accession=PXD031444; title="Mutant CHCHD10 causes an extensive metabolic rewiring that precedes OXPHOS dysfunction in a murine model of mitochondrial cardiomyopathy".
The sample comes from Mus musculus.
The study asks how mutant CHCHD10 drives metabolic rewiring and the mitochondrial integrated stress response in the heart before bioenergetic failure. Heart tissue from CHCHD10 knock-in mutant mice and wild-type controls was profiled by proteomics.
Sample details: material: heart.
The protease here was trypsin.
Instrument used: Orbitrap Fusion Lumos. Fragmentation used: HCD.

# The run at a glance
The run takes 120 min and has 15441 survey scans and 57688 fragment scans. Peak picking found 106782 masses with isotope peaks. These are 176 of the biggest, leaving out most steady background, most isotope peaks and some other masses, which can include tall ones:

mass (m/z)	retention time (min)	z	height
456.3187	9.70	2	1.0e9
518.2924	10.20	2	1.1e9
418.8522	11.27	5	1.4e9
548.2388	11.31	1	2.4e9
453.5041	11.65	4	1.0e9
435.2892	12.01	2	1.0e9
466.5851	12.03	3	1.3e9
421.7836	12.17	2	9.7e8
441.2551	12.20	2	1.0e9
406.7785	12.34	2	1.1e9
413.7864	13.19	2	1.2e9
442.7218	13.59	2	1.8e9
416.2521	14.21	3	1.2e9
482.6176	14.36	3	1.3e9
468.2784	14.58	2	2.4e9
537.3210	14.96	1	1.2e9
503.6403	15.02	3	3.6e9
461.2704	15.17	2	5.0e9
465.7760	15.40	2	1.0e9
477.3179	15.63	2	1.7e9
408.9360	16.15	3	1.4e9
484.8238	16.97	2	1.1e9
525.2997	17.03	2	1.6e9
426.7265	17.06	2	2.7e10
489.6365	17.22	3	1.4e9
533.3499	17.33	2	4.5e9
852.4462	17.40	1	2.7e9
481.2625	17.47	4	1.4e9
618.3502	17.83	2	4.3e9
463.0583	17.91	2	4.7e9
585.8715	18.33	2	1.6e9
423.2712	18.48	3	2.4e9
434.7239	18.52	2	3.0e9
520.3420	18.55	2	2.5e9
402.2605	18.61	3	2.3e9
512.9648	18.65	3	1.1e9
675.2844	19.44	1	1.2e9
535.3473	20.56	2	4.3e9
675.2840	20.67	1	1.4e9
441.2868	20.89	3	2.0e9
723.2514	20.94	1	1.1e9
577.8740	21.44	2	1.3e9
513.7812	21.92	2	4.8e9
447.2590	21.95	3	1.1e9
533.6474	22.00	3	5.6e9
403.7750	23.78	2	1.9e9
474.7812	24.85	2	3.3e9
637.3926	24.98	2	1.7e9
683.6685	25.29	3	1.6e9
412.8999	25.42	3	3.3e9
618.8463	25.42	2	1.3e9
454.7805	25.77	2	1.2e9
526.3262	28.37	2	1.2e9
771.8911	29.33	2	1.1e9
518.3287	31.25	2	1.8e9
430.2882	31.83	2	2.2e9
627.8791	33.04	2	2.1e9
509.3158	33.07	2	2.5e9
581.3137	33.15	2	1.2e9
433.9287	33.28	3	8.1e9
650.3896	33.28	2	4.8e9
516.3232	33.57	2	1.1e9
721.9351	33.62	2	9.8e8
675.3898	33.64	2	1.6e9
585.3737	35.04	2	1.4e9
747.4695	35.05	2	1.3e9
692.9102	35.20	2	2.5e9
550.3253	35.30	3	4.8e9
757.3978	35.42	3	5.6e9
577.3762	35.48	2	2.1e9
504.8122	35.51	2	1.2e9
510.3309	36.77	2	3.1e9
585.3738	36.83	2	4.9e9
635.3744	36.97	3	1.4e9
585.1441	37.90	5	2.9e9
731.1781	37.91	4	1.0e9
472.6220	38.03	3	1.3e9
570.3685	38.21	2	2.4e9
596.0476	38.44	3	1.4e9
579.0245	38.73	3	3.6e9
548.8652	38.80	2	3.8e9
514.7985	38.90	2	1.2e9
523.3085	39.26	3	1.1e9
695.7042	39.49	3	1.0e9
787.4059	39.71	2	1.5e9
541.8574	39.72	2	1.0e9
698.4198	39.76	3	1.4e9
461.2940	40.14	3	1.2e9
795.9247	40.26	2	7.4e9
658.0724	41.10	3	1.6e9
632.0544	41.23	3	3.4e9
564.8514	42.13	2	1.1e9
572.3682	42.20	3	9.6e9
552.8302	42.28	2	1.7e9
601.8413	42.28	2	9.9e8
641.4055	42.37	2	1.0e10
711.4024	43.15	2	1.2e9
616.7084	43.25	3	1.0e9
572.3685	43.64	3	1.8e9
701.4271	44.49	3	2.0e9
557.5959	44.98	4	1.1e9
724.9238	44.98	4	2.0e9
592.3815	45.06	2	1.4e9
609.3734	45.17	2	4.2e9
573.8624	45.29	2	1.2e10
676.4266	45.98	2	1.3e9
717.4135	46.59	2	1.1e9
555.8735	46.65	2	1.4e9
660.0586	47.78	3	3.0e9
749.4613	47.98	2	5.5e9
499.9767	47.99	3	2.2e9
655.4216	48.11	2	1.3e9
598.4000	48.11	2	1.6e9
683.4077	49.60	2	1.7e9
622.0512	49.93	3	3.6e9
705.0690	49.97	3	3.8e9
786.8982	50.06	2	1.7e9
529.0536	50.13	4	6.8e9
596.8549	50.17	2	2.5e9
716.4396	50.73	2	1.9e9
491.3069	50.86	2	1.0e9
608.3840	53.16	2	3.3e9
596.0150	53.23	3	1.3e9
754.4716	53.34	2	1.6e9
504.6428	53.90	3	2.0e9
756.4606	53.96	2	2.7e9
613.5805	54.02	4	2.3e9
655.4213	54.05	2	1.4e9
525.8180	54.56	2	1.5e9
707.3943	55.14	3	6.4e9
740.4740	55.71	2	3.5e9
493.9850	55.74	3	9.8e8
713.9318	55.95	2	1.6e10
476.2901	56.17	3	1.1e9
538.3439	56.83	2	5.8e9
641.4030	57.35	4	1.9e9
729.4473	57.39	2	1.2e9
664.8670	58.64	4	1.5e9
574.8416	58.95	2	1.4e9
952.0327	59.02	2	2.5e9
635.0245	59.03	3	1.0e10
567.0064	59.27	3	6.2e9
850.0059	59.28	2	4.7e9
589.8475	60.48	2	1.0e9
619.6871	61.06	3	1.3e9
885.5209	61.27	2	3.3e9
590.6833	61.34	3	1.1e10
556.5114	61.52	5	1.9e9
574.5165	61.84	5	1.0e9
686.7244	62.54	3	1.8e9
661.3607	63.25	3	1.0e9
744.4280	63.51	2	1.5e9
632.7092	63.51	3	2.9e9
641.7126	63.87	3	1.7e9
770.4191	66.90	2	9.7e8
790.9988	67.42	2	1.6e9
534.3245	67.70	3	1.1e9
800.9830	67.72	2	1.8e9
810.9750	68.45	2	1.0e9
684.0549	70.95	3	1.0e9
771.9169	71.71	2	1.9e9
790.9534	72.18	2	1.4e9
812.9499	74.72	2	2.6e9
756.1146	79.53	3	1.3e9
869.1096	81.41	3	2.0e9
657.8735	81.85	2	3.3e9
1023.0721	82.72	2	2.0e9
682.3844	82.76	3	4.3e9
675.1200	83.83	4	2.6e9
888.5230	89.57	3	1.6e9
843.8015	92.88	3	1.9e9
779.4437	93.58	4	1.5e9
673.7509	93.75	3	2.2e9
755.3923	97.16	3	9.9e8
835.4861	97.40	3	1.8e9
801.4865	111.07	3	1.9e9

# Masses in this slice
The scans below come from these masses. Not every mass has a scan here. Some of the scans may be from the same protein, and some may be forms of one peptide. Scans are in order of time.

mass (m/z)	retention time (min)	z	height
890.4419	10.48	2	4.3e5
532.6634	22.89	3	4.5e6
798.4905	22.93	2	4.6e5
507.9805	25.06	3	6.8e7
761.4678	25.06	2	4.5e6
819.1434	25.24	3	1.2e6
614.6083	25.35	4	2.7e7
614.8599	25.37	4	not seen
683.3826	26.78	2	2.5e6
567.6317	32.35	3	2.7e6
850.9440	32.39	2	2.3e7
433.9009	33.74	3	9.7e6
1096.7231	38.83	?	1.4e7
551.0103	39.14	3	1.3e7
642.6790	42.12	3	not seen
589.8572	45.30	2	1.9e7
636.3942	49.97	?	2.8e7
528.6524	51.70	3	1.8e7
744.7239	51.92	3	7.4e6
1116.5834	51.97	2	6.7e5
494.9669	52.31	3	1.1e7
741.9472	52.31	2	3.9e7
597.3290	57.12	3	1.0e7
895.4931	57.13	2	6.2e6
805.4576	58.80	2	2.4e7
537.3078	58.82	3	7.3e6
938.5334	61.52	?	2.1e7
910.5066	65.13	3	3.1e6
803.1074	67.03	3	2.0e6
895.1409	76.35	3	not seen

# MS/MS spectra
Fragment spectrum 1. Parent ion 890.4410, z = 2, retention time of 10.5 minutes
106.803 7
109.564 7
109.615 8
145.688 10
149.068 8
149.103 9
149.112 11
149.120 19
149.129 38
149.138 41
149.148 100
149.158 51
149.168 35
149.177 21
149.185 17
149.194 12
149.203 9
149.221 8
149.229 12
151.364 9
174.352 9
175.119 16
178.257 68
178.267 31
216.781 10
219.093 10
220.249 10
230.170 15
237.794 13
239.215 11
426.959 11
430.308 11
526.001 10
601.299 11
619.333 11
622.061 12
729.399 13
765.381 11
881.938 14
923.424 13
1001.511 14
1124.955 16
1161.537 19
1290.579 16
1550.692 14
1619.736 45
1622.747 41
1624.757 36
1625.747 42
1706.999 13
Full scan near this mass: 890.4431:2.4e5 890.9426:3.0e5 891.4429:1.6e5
Shortlist: {"(+304.21)-GQEC(+57.02)GSQQAVQQR": "90%"}
Source protein: Paladin (Pald1, P70261)
Marked peaks:
175.119,y1
619.333,b3
729.399,y6
881.938,prec-NH3^2
923.424,b6
1001.511,y9
1161.537,y10
1290.579,y11

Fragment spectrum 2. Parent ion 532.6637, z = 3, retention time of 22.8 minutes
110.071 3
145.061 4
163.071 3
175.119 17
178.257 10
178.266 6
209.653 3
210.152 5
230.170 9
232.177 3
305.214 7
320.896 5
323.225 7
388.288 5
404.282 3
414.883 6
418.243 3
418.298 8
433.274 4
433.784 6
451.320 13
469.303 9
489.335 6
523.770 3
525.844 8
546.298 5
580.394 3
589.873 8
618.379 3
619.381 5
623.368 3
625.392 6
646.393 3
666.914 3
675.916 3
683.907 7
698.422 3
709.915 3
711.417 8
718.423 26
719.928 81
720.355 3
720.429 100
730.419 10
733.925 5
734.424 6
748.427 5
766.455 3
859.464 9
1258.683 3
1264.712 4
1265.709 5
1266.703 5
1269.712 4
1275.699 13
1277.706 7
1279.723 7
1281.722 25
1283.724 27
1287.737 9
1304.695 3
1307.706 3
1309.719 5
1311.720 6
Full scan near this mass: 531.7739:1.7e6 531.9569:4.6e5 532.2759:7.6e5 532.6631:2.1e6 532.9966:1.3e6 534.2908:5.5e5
Shortlist: {"(+304.21)-K(+304.21)EAIQATAR": "90%"}
Source protein: Aspartyl aminopeptidase (Dnpep, Q9Z2W0)
Marked peaks:
175.119,y1
305.214,intact tag
418.243,y4
433.784,b2^2
469.303,b3^2
525.844,b4^2
546.298,y5
589.873,b5^2
625.392,b6^2
666.914,b7-H2O^2
675.916,b7^2
730.419,y7
859.464,y8

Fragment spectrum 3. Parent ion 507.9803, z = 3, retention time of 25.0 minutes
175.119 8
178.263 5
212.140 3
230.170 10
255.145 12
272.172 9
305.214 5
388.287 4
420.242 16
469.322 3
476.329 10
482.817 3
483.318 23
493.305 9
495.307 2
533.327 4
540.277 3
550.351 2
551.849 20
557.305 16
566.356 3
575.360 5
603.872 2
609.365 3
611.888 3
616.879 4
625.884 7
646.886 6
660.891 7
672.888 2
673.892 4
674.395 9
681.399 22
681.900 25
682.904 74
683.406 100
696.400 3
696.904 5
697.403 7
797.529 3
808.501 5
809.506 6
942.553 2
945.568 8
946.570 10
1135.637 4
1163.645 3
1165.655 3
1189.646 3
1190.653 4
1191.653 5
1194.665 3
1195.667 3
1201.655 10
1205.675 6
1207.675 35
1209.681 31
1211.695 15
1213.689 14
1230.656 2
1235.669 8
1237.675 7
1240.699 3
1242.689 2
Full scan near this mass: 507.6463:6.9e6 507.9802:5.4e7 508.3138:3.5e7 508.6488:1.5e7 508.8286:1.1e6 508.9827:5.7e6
Shortlist: {"(+304.21)-DLK(+304.21)PSTPR": "99%"}
Source protein: Nucleophosmin (Npm1, Q61937)
Marked peaks:
175.119,y1
255.145,y2-NH3
272.172,y2
305.214,intact tag
420.242,b1
483.318,b3^2
495.307,y6^2
533.327,b2
540.277,y5-NH3
551.849,y7^2
557.305,y5
566.356,b5-H2O^2
575.360,b5^2
616.879,b6-H2O^2
625.884,b6^2

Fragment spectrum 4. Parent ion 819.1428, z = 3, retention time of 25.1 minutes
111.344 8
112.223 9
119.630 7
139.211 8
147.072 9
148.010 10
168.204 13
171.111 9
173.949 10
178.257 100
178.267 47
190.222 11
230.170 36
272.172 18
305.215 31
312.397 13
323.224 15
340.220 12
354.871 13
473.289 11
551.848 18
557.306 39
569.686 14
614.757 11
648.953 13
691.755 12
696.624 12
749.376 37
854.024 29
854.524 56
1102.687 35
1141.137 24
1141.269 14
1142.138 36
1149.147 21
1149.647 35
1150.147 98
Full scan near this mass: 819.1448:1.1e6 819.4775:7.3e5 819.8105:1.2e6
Compared with scan 3, this peptide measures about 933.49 Da heavier. The peaks in common include scan 3's y2, y5 and y7^2.
Shortlist: {"(+304.21)-SNQN(+0.98)GK(+304.21)DLK(+304.21)PSTPR": "60%", "something unlisted": "40%"}
Source protein: Nucleophosmin (Npm1, Q61937), if the peptide is right
Marked peaks:
272.172,y2
305.215,intact tag
551.848,y7^2
557.306,y5
749.376,b4
854.024,y10^2
854.524,y10^2 M+1
1102.687,y7

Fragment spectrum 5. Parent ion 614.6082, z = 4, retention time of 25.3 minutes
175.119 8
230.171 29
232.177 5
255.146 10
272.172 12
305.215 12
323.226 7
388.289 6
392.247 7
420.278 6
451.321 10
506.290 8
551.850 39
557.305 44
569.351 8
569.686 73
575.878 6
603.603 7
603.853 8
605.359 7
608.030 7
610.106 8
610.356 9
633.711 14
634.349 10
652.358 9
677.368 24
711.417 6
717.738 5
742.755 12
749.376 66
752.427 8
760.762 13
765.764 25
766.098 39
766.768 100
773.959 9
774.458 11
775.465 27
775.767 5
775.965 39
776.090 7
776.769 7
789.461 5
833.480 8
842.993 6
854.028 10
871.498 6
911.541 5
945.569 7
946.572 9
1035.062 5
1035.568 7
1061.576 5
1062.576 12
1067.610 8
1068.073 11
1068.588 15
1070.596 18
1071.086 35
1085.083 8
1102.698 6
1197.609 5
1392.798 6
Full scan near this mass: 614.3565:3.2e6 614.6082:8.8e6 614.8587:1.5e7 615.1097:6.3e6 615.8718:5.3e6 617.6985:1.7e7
Compared with scan 3, the neutral mass is about 933.48 Da heavier. Recurring here: that scan's y1, y2, y5 and y7^2.
Shortlist: {"(+304.21)-SNQN(+0.98)GK(+304.21)DLK(+304.21)PSTPR": "99%"}
Source protein: Nucleophosmin (Npm1, Q61937)
Marked peaks:
175.119,y1
255.146,y2-NH3
272.172,y2
305.215,intact tag
392.247,b1
506.290,b2
551.850,y7^2
557.305,y5
569.686,y10^3
605.359,int(N(+0.98)GK(+304.21))
608.030,y11^3
610.106,prec-H2O^4
610.356,prec-NH3^4
633.711,b9^3
634.349,b3
677.368,b7^2
749.376,b4
854.028,y10^2
911.541,y11^2
1102.698,y7

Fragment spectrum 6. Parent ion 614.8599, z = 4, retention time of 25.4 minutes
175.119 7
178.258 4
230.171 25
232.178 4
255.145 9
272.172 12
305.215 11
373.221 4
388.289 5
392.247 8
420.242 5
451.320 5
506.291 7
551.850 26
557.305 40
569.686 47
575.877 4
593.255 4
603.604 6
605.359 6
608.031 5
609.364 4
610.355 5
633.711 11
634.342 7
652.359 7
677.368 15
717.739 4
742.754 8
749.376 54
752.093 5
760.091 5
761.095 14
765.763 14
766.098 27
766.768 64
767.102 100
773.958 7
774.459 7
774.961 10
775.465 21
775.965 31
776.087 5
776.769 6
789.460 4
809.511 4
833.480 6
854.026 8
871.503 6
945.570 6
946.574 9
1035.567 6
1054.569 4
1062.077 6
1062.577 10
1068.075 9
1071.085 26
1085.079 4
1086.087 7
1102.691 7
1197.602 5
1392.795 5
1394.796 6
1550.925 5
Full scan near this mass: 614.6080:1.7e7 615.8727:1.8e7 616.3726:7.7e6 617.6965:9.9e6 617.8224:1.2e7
Shortlist: {"(+304.21)-SNQN(+0.98)GK(+304.21)DLK(+304.21)PSTPR picked at isotope +1": "90%"}
Source protein: Nucleophosmin (Npm1, Q61937)
Marked peaks:
175.119,y1
255.145,y2-NH3
272.172,y2
305.215,intact tag
373.221,y3
392.247,b1
506.291,b2
551.850,y7^2
557.305,y5
569.686,y10^3
605.359,int(N(+0.98)GK(+304.21))
608.031,y11^3
609.364,y8^2
610.355,prec-NH3^4
633.711,b9^3
677.368,b7^2
749.376,b4
854.026,y10^2
1102.691,y7

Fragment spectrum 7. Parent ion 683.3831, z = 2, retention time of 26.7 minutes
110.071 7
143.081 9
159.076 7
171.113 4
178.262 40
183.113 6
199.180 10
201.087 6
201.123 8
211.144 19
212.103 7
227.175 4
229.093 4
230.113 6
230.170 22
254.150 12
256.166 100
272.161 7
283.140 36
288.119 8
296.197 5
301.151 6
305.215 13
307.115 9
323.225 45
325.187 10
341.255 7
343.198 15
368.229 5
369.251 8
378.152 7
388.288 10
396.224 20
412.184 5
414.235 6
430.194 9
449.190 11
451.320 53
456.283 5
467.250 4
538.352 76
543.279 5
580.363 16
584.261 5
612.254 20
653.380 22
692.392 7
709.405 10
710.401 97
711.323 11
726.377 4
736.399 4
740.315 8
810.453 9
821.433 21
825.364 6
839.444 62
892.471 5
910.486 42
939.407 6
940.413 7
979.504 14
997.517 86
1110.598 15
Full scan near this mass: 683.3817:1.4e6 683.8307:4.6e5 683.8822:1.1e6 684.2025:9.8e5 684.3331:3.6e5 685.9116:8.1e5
Shortlist: {"AAIISAEGDSK(+304.21)": "99%"}
Source protein: Prohibitin 1 (Phb1, P67778)
Marked peaks:
143.081,b2
159.076,int(SA)
183.113,int(IS-H2O)
199.180,int(II-CO)
201.087,int(AE)
201.123,int(IS)
227.175,int(II)
254.150,int(ISA-H2O)
256.166,b3
272.161,int(ISA)
288.119,int(SAE)
305.215,intact tag
341.255,a4
369.251,b4
451.320,y1
456.283,b5
538.352,y2
653.380,y3
692.392,y4-H2O
710.401,y4
821.433,y5-H2O
839.444,y5
892.471,y6-H2O
910.486,y6
979.504,y7-H2O
997.517,y7
1110.598,y8

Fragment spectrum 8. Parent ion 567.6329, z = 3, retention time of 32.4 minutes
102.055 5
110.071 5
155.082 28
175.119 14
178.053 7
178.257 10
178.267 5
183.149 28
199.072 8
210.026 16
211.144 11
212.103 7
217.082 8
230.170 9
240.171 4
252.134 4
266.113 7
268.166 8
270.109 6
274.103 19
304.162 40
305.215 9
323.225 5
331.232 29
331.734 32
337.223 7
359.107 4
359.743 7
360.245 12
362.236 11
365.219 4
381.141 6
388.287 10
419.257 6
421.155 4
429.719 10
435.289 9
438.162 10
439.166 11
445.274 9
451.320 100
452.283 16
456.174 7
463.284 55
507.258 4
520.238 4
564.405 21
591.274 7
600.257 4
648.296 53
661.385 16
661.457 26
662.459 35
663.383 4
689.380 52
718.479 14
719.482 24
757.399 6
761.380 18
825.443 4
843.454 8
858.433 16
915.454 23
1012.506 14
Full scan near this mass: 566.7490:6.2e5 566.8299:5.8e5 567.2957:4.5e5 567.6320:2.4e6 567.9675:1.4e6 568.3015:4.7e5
Shortlist: {"(+304.21)-GTPEPGPLGATDER": "99%"}
Source protein: Aspartyl aminopeptidase (Dnpep, Q9Z2W0)
Marked peaks:
102.055,immonium E
175.119,y1
252.134,int(PGP)
268.166,int(GPL)
304.162,y2
305.215,intact tag
362.236,b1
365.219,int(PGPL)
429.719,y8^2
435.289,a2
445.274,b2-H2O
463.284,b2
520.238,y4
591.274,y5
648.296,y6
661.385,a4
689.380,b4
761.380,y7
825.443,b6-H2O
843.454,b6
858.433,y8
915.454,y9
1012.506,y10

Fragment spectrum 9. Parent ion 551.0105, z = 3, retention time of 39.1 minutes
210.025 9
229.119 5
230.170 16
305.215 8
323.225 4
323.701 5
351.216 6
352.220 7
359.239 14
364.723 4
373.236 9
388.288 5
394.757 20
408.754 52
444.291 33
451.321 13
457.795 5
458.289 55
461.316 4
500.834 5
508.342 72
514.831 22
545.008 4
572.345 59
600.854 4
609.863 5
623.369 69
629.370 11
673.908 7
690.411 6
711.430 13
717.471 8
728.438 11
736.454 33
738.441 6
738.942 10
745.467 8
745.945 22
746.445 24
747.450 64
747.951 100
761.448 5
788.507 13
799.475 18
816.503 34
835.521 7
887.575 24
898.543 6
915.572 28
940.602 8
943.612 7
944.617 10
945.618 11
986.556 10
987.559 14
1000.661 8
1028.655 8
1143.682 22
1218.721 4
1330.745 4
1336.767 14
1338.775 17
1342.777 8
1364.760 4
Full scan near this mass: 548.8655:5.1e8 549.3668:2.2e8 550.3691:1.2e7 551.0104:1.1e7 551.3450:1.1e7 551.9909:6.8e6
Shortlist: {"(+304.21)-RGAGVAVLDGK(+304.21)": "99%"}
Source protein: Influenza virus NS1A-binding protein homolog (Ivns1abp, Q920Q8)
Marked peaks:
229.119,int(LD)
305.215,intact tag
323.701,b4^2
364.723,b5-NH3^2
373.236,b5^2
408.754,b6^2
451.321,y1
458.289,b7^2
461.316,b1
508.342,y2
514.831,b8^2
545.008,prec-H2O^3
572.345,b9^2
600.854,b10^2
623.369,y3
629.370,b4-NH3
717.471,a5
728.438,b5-NH3
736.454,y4
745.467,b5
788.507,a6
799.475,b6-NH3
816.503,b6
835.521,y5
887.575,a7
898.543,b7-NH3
915.572,b7
1000.661,a8
1028.655,b8
1143.682,b9

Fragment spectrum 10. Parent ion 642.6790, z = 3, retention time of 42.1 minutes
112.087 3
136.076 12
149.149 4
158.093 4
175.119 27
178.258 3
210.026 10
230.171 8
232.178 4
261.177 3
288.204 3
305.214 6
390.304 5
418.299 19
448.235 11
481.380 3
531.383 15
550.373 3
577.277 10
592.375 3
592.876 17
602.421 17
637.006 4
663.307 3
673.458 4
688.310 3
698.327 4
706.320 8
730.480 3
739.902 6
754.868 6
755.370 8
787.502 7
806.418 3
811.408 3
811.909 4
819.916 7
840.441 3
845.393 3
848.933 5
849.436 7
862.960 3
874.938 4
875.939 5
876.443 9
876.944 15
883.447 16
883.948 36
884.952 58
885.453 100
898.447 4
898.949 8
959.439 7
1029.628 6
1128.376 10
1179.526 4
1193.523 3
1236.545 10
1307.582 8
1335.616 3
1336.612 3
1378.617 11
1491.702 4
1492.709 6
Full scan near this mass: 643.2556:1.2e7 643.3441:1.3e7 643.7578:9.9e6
Shortlist: {"(+304.21)-LIAAGGYNREEC(+57.02)LR": "99%"}
Source protein: Influenza virus NS1A-binding protein homolog (Ivns1abp, Q920Q8)
Marked peaks:
112.087,immonium R-NH3
136.076,immonium Y
158.093,y1-NH3
175.119,y1
288.204,y2
305.214,intact tag
390.304,a1
418.299,b1
448.235,y3
531.383,b2
577.277,y4
602.421,b3
637.006,prec-NH3^3
673.458,b4
688.310,y5-H2O
698.327,y12^2
706.320,y5
730.480,b5
739.902,b11^2
754.868,y13^2
755.370,y13^2 M+1
787.502,b6
811.408,b12-NH3^2
811.909,b12-NH3^2 M+1
819.916,b12^2
845.393,y6-NH3
959.439,y7-NH3
1179.526,y9-NH3
1236.545,y10-NH3
1307.582,y11-NH3
1378.617,y12-NH3
1491.702,y13-NH3
1492.709,y13-NH3 M+1

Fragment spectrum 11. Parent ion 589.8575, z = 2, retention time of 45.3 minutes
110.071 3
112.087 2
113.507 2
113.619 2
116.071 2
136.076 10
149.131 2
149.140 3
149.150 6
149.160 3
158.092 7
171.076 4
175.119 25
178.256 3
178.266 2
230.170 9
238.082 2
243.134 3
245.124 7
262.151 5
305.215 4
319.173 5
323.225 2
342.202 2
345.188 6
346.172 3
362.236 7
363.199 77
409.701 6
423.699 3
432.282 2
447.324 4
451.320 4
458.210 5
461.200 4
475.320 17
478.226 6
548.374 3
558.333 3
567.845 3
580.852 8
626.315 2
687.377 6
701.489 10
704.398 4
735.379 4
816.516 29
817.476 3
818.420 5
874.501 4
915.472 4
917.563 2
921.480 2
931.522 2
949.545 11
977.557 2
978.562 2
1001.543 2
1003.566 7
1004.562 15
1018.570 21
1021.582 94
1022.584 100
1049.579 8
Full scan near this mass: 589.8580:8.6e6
Shortlist: {"(+304.21)-GILIDTSR": "99%"}
Source protein: Beta-hexosaminidase subunit beta (Hexb, P20060)
Marked peaks:
112.087,immonium R-NH3
158.092,y1-NH3
175.119,y1
245.124,y2-NH3
262.151,y2
305.215,intact tag
342.202,int(LID)
345.188,y3-H2O
346.172,y3-NH3
362.236,b1
363.199,y3
447.324,a2
461.200,y4-NH3
475.320,b2
478.226,y4
580.852,prec-H2O^2
701.489,b4
704.398,y6
816.516,b5
817.476,y7
917.563,b6

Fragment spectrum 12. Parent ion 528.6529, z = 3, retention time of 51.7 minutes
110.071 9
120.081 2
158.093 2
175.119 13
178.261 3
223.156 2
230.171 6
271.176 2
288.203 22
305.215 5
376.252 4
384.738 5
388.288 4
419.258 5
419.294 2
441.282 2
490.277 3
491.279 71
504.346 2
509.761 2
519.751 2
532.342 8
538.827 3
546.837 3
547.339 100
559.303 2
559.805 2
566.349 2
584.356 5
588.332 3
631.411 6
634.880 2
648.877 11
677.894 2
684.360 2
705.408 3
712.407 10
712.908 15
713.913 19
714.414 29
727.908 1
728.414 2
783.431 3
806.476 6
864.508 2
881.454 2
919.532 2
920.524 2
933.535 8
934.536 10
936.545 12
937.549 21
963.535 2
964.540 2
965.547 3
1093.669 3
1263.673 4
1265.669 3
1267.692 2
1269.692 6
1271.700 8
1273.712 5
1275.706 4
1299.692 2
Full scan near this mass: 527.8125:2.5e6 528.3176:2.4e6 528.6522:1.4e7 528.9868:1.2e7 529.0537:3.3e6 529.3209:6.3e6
Shortlist: {"(+304.21)-ADPFK(+304.21)ELR": "99%"}
Source protein: Delta-sarcoglycan (Sgcd, P82347)
Marked peaks:
120.081,immonium F
158.093,y1-NH3
175.119,y1
271.176,y2-NH3
288.203,y2
305.215,intact tag
376.252,b1
491.279,b2
538.827,y6-NH3^2
547.339,y6^2
584.356,b5^2
588.332,b3
648.877,b6^2
806.476,int(PFK(+304.21)E)
1093.669,y6

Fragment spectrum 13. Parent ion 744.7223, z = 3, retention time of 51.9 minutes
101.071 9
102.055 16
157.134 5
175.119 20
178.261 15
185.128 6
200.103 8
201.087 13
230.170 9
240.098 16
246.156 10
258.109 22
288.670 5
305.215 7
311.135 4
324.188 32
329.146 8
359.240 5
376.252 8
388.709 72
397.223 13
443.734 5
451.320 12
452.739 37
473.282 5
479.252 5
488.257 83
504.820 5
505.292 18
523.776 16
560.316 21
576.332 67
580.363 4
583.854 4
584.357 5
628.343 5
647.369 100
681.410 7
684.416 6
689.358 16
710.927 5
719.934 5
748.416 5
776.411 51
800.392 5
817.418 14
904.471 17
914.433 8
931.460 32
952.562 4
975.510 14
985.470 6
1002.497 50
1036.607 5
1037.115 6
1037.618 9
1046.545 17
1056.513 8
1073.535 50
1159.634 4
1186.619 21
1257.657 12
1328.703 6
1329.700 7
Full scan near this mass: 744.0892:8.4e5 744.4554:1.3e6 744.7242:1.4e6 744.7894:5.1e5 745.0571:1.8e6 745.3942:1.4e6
Shortlist: {"(+304.21)-AEAAEQAALAANQESNIAR": "99%"}
Source protein: Junctophilin-2 (Jph2, Q9ET78)
Marked peaks:
101.071,immonium Q
102.055,immonium E
157.134,int(AL-CO)
175.119,y1
185.128,int(AL)
200.103,int(QA)
201.087,int(EA)
240.098,int(EQ-H2O)
246.156,y2
258.109,int(EQ)
305.215,intact tag
311.135,int(AEQ-H2O)
329.146,int(AEQ)
359.240,y3
376.252,b1
473.282,y4
505.292,b2
560.316,y5
576.332,b3
647.369,b4
689.358,y6
748.416,a5
776.411,b5
800.392,y7-NH3
817.418,y7
904.471,b6
914.433,y8-NH3
931.460,y8
975.510,b7
985.470,y9-NH3
1002.497,y9
1046.545,b8
1056.513,y10-NH3
1073.535,y10
1159.634,b9
1186.619,y11
1257.657,y12
1328.703,y13
1329.700,y13 M+1

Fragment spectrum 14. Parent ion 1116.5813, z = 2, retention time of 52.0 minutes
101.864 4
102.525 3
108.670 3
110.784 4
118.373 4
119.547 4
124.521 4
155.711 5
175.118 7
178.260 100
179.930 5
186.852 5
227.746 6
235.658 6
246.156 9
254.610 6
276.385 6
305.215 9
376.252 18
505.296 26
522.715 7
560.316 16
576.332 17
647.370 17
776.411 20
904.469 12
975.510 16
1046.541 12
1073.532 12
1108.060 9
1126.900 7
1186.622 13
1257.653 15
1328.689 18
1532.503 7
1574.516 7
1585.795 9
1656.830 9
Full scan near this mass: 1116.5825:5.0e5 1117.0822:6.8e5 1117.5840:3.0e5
The same neutral mass as scan 13, at another charge and at about the same time. The peaks in common include scan 13's b8, y1, y2, y5, y10, y11, y12 and y13.
Shortlist: {"(+304.21)-AEAAEQAALAANQESNIAR": "99%"}
Source protein: Junctophilin-2 (Jph2, Q9ET78)
Marked peaks:
175.118,y1
246.156,y2
305.215,intact tag
376.252,b1
505.296,b2
560.316,y5
576.332,b3
647.370,b4
776.411,b5
904.469,b6
975.510,b7
1046.541,b8
1073.532,y10
1108.060,prec-NH3^2
1186.622,y11
1257.653,y12
1328.689,y13
1585.795,y15
1656.830,y16

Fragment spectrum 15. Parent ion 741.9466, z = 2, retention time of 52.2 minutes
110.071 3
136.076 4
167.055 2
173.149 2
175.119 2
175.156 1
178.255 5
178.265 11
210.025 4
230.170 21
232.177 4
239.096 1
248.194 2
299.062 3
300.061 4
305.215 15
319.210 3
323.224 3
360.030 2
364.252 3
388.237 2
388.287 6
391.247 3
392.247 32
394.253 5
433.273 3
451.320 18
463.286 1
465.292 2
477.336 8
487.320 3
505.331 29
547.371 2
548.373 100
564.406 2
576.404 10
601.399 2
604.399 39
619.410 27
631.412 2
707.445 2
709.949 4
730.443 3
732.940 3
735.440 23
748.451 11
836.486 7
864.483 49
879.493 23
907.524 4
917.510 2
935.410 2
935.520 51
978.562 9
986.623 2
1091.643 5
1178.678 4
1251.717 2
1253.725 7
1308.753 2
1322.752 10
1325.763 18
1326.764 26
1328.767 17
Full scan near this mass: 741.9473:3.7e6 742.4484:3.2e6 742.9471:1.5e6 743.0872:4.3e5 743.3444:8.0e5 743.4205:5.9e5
Shortlist: {"(+304.21)-SLVMEAPK(+304.21)": "99%"}
Source protein: Delta-sarcoglycan (Sgcd, P82347)
Marked peaks:
305.215,intact tag
364.252,a1
392.247,b1
451.320,y1
477.336,a2
487.320,b2-H2O
505.331,b2
548.373,y2
576.404,a3
601.399,y3-H2O
604.399,b3
619.410,y3
707.445,a4
730.443,y4-H2O
732.940,prec-H2O^2
735.440,b4
748.451,y4
836.486,a5
864.483,b5
879.493,y5
907.524,a6
917.510,b6-H2O
935.520,b6
978.562,y6
1091.643,y7

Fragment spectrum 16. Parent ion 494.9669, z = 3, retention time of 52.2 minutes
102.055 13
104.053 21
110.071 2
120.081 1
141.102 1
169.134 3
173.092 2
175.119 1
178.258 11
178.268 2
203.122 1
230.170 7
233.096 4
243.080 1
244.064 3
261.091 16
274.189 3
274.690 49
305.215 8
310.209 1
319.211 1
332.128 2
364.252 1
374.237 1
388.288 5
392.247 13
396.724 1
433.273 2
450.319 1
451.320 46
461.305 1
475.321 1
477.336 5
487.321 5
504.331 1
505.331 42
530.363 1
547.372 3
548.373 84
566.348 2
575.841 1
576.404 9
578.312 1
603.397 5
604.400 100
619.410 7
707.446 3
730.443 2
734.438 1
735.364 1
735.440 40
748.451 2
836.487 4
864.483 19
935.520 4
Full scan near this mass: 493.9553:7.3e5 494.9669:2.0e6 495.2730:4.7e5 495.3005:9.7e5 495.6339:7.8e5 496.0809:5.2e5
Same neutral mass as scan 15, at another charge and at about the same time. Recurring here: scan 15's b3, b4, b5, b6, y1, y2, y3 and y4.
Shortlist: {"(+304.21)-SLVMEAPK(+304.21)": "99%"}
Source protein: Delta-sarcoglycan (Sgcd, P82347)
Marked peaks:
102.055,immonium E
104.053,immonium M
233.096,int(ME-CO)
243.080,int(ME-H2O)
261.091,int(ME)
274.690,y2^2
305.215,intact tag
310.209,y3^2
332.128,int(MEA)
364.252,a1
392.247,b1
451.320,y1
477.336,a2
487.321,b2-H2O
505.331,b2
530.363,y2-H2O
548.373,y2
576.404,a3
604.400,b3
619.410,y3
707.446,a4
730.443,y4-H2O
735.440,b4
748.451,y4
836.487,a5
864.483,b5
935.520,b6

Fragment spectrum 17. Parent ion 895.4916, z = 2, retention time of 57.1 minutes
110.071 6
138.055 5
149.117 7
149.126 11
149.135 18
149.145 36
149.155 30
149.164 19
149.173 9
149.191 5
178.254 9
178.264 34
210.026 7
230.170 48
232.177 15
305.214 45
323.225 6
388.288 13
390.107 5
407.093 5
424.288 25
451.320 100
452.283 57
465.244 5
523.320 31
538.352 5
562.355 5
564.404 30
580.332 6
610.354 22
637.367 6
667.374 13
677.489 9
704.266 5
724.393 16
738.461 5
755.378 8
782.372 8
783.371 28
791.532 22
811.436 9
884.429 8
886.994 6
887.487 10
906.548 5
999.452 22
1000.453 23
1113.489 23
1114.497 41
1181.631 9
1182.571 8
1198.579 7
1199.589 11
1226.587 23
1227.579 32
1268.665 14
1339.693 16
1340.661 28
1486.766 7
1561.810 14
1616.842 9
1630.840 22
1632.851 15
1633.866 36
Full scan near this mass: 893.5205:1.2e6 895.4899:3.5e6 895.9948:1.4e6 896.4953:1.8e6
Shortlist: {"(+304.21)-FASGGC(+57.02)DNLIK(+304.21)": "99%"}
Source protein: Protein SEC13 homolog (Sec13, Q9D1M0)
Marked peaks:
305.214,intact tag
390.107,int(C(+57.02)DN)
424.288,a1
451.320,y1
452.283,b1
523.320,b2
564.404,y2
610.354,b3
667.374,b4
677.489,y3
724.393,b5
791.532,y4
884.429,b6
999.452,b7
1000.453,b7 M+1
1113.489,b8
1198.579,a9
1226.587,b9

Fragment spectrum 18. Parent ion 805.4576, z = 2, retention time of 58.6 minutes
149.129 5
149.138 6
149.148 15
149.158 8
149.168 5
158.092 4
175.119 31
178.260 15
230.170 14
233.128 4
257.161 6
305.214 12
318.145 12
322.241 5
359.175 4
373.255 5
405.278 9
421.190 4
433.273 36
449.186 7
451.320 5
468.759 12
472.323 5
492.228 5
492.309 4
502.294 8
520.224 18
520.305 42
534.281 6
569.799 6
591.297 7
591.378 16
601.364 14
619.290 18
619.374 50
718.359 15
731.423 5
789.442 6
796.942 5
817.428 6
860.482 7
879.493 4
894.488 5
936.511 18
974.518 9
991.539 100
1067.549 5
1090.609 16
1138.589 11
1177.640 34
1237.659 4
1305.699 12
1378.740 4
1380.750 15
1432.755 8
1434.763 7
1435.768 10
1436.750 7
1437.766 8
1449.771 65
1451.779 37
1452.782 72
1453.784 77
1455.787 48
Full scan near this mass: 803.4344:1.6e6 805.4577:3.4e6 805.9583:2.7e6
Shortlist: {"(+304.21)-QSVPYGMAVVVR": "99%"}
Source protein: Junctophilin-2 (Jph2, Q9ET78)
Marked peaks:
158.092,y1-NH3
175.119,y1
257.161,y2-NH3
305.214,intact tag
318.145,int(PYG)
359.175,int(GMAV)
373.255,y3
405.278,a1
433.273,b1
449.186,int(PYGM)
472.323,y4
492.309,a2
502.294,b2-H2O
520.224,int(PYGMA)
520.305,b2
591.378,a3
601.364,b3-H2O
619.290,int(PYGMAV)
619.374,b3
731.423,y7
796.942,prec-NH3^2
879.493,b5
894.488,y8
936.511,b6
974.518,y9-NH3
991.539,y9
1067.549,b7
1090.609,y10
1138.589,b8
1177.640,y11
1237.659,b9

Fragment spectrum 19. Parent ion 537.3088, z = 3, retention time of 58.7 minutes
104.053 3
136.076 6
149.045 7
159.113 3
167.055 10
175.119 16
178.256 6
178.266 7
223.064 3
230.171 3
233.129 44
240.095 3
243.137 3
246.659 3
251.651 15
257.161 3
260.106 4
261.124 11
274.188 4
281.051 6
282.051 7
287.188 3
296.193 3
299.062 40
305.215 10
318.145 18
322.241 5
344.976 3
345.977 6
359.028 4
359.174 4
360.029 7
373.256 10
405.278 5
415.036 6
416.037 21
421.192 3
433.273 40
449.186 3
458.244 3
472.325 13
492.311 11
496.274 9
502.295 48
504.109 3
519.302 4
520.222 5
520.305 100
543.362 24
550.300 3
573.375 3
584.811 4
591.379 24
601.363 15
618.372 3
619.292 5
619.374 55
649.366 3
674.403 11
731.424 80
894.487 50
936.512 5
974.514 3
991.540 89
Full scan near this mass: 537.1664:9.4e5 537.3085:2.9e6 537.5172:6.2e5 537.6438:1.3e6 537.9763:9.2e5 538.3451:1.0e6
Same neutral mass as scan 18, in a different charge state and at about the same time. The peaks in common include scan 18's b3, b6, y1, y3, y4, y7, y8 and y9.
Shortlist: {"(+304.21)-QSVPYGMAVVVR": "99%"}
Source protein: Junctophilin-2 (Jph2, Q9ET78)
Marked peaks:
104.053,immonium M
136.076,immonium Y
175.119,y1
233.129,int(PY-CO)
257.161,y2-NH3
260.106,int(GMA)
261.124,int(PY)
274.188,y2
305.215,intact tag
318.145,int(PYG)
359.174,int(GMAV)
373.256,y3
405.278,a1
433.273,b1
449.186,int(PYGM)
472.325,y4
492.311,a2
496.274,y9^2
502.295,b2-H2O
520.222,int(PYGMA)
520.305,b2
543.362,y5
591.379,a3
601.363,b3-H2O
619.292,int(PYGMAV)
619.374,b3
674.403,y6
731.424,y7
894.487,y8
936.512,b6
974.514,y9-NH3
991.540,y9

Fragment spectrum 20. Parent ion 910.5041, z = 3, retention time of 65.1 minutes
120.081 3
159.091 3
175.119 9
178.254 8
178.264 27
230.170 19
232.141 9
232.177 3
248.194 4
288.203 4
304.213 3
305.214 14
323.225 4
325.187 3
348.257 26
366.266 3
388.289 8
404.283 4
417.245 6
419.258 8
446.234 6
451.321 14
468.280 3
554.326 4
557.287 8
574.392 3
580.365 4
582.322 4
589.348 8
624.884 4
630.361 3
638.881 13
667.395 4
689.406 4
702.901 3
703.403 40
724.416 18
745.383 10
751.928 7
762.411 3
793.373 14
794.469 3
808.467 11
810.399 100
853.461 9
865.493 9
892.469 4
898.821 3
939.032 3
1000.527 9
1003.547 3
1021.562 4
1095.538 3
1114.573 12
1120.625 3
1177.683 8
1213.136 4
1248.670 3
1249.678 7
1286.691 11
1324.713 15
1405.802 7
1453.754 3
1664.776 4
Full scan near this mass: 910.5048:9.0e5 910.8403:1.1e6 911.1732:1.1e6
Shortlist: {"(+304.21)-NYYK(+304.21)VEPLNFEGSEK(+304.21)": "99%"}
Source protein: Beta-hexosaminidase subunit beta (Hexb, P20060)
Marked peaks:
120.081,immonium F
305.214,intact tag
325.187,int(PLN)
419.258,b1
451.321,y1
554.326,a2
580.365,y2
582.322,b2
589.348,b4^2
638.881,b5^2
667.395,y3
703.403,b6^2
724.416,y4
745.383,b3
751.928,b7^2
808.467,b8^2
853.461,y5
865.493,b9^2
939.032,b10^2
1000.527,y6
1003.547,b11^2
1114.573,y7
1177.683,b4
1324.713,y9
1405.802,b6
1453.754,y10

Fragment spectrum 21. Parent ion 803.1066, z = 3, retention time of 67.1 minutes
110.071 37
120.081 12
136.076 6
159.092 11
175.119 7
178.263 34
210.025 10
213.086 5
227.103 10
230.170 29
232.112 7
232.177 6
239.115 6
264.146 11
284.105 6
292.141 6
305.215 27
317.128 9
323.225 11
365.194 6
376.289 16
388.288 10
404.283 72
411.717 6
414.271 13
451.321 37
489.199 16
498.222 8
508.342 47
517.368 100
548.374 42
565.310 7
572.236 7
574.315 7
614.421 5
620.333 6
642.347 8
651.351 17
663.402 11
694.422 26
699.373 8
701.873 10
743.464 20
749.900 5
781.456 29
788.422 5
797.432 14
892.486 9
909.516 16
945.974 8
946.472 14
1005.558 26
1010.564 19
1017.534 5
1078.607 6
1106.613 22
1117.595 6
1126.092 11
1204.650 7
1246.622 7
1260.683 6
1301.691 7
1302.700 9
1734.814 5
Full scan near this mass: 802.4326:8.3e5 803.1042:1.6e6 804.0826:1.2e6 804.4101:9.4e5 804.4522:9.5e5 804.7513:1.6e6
Shortlist: {"(+304.21)-VIPEFDTPGHTQSWGK(+304.21)": "99%"}
Source protein: Beta-hexosaminidase subunit beta (Hexb, P20060)
Marked peaks:
110.071,immonium H
120.081,immonium F
159.092,immonium W
227.103,int(PE)
239.115,int(HT)
292.141,int(PGH)
305.215,intact tag
376.289,a1
404.283,b1
451.321,y1
489.199,int(PEFD)
508.342,y2
517.368,b2
565.310,y7-H2O^2
574.315,y7^2
614.421,b3
642.347,y9-H2O^2
651.351,y9^2
694.422,y3
699.373,b10^2
701.873,y10^2
743.464,b4
749.900,b11^2
781.456,y4
797.432,prec-NH3^3
892.486,y5-NH3
909.516,y5
945.974,y14^2
946.472,y14^2 M+1
1005.558,b6
1010.564,y6
1078.607,a7
1106.613,b7
1204.650,y8
1260.683,b9
1301.691,y9
1302.700,y9 M+1

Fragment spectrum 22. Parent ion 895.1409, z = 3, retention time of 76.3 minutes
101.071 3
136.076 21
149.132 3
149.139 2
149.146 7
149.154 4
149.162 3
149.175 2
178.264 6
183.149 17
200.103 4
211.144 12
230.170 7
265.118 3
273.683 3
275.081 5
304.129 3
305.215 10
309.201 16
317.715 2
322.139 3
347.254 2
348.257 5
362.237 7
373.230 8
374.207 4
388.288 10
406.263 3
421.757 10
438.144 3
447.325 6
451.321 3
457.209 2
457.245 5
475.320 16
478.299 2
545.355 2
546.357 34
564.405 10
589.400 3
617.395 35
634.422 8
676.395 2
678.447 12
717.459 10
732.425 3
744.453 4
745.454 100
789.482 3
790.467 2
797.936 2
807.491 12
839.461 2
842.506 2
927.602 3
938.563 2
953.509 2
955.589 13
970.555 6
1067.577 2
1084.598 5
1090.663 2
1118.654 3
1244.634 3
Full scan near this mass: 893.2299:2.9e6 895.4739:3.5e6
Shortlist: {"(+304.21)-GIAAQPLYTGYC(+57.02)NYENK(+304.21)I": "99%"}
Source protein: Beta-hexosaminidase subunit beta (Hexb, P20060)
Marked peaks:
101.071,immonium Q
136.076,immonium Y
183.149,int(PL-CO)
200.103,int(AQ)
211.144,int(PL)
265.118,int(YT)
275.081,int(C(+57.02)N)
304.129,int(YTG-H2O)
305.215,intact tag
322.139,int(YTG)
362.237,b1
374.207,int(PLY)
438.144,int(YC(+57.02)N)
447.325,a2
475.320,b2
546.357,b3
564.405,y2
589.400,a4
617.395,b4
676.395,int(ENK(+304.21))
678.447,y3
717.459,a5
745.454,b5
789.482,y4-H2O
790.467,y4-NH3
807.491,y4
839.461,int(YENK(+304.21))
842.506,b6
927.602,a7
938.563,b7-NH3
955.589,b7
970.555,y5
1067.577,y6-NH3
1084.598,y6
1090.663,a8
1118.654,b8
1244.634,y7

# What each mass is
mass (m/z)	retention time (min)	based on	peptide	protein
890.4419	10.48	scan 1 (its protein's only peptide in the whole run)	(+304.21)-GQEC(+57.02)GSQQAVQQR	Pald1 (rests on one peptide)
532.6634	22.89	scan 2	(+304.21)-K(+304.21)EAIQATAR	Dnpep
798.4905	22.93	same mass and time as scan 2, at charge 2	(+304.21)-K(+304.21)EAIQATAR	Dnpep
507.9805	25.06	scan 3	(+304.21)-DLK(+304.21)PSTPR	Npm1
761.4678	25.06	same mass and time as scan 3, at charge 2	(+304.21)-DLK(+304.21)PSTPR	Npm1
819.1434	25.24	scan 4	(+304.21)-SNQN(+0.98)GK(+304.21)DLK(+304.21)PSTPR (uncertain)	Npm1, if the peptide is right
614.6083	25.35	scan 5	(+304.21)-SNQN(+0.98)GK(+304.21)DLK(+304.21)PSTPR	Npm1
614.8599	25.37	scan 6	(+304.21)-SNQN(+0.98)GK(+304.21)DLK(+304.21)PSTPR picked at isotope +1	Npm1
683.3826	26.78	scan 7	AAIISAEGDSK(+304.21)	Phb1
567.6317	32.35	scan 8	(+304.21)-GTPEPGPLGATDER	Dnpep
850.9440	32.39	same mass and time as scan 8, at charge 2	(+304.21)-GTPEPGPLGATDER	Dnpep
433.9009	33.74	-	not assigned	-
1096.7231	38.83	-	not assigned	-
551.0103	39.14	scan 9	(+304.21)-RGAGVAVLDGK(+304.21)	Ivns1abp
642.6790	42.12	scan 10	(+304.21)-LIAAGGYNREEC(+57.02)LR	Ivns1abp
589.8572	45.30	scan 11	(+304.21)-GILIDTSR	Hexb
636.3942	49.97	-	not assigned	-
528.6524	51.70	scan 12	(+304.21)-ADPFK(+304.21)ELR	Sgcd
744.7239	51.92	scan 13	(+304.21)-AEAAEQAALAANQESNIAR	Jph2
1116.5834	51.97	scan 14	(+304.21)-AEAAEQAALAANQESNIAR	Jph2
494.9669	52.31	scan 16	(+304.21)-SLVMEAPK(+304.21)	Sgcd
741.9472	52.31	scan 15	(+304.21)-SLVMEAPK(+304.21)	Sgcd
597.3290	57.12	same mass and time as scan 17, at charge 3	(+304.21)-FASGGC(+57.02)DNLIK(+304.21)	Sec13
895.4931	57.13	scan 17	(+304.21)-FASGGC(+57.02)DNLIK(+304.21)	Sec13
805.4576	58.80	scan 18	(+304.21)-QSVPYGMAVVVR	Jph2
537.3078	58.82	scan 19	(+304.21)-QSVPYGMAVVVR	Jph2
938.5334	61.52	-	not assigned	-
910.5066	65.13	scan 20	(+304.21)-NYYK(+304.21)VEPLNFEGSEK(+304.21)	Hexb
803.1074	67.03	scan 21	(+304.21)-VIPEFDTPGHTQSWGK(+304.21)	Hexb
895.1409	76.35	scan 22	(+304.21)-GIAAQPLYTGYC(+57.02)NYENK(+304.21)I	Hexb

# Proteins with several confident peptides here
- Scans 2 and 8: 2 peptides of Aspartyl aminopeptidase (Dnpep, Q9Z2W0). These scans cover residues 9-17 and 200-213 of its 473 residues.
- Scans 3, 5 and 6: 2 peptides of Nucleophosmin (Npm1, Q61937). These scans cover residues 206-219 of its 292 residues. Scan 4 may belong here too.
- Scans 9 and 10: 2 peptides of Influenza virus NS1A-binding protein homolog (Ivns1abp, Q920Q8). These scans cover residues 370-383 and 550-560 of its 642 residues.
- Scans 11, 20, 21 and 22: 4 peptides of Beta-hexosaminidase subunit beta (Hexb, P20060). These scans cover residues 183-190, 264-279, 441-455 and 519-536 of its 536 residues.
- Scans 12, 15 and 16: 2 peptides of Delta-sarcoglycan (Sgcd, P82347). These scans cover residues 184-191 and 198-205 of its 289 residues.
- Scans 13, 14, 18 and 19: 2 peptides of Junctophilin-2 (Jph2, Q9ET78). These scans cover residues 145-156 and 392-410 of its 696 residues.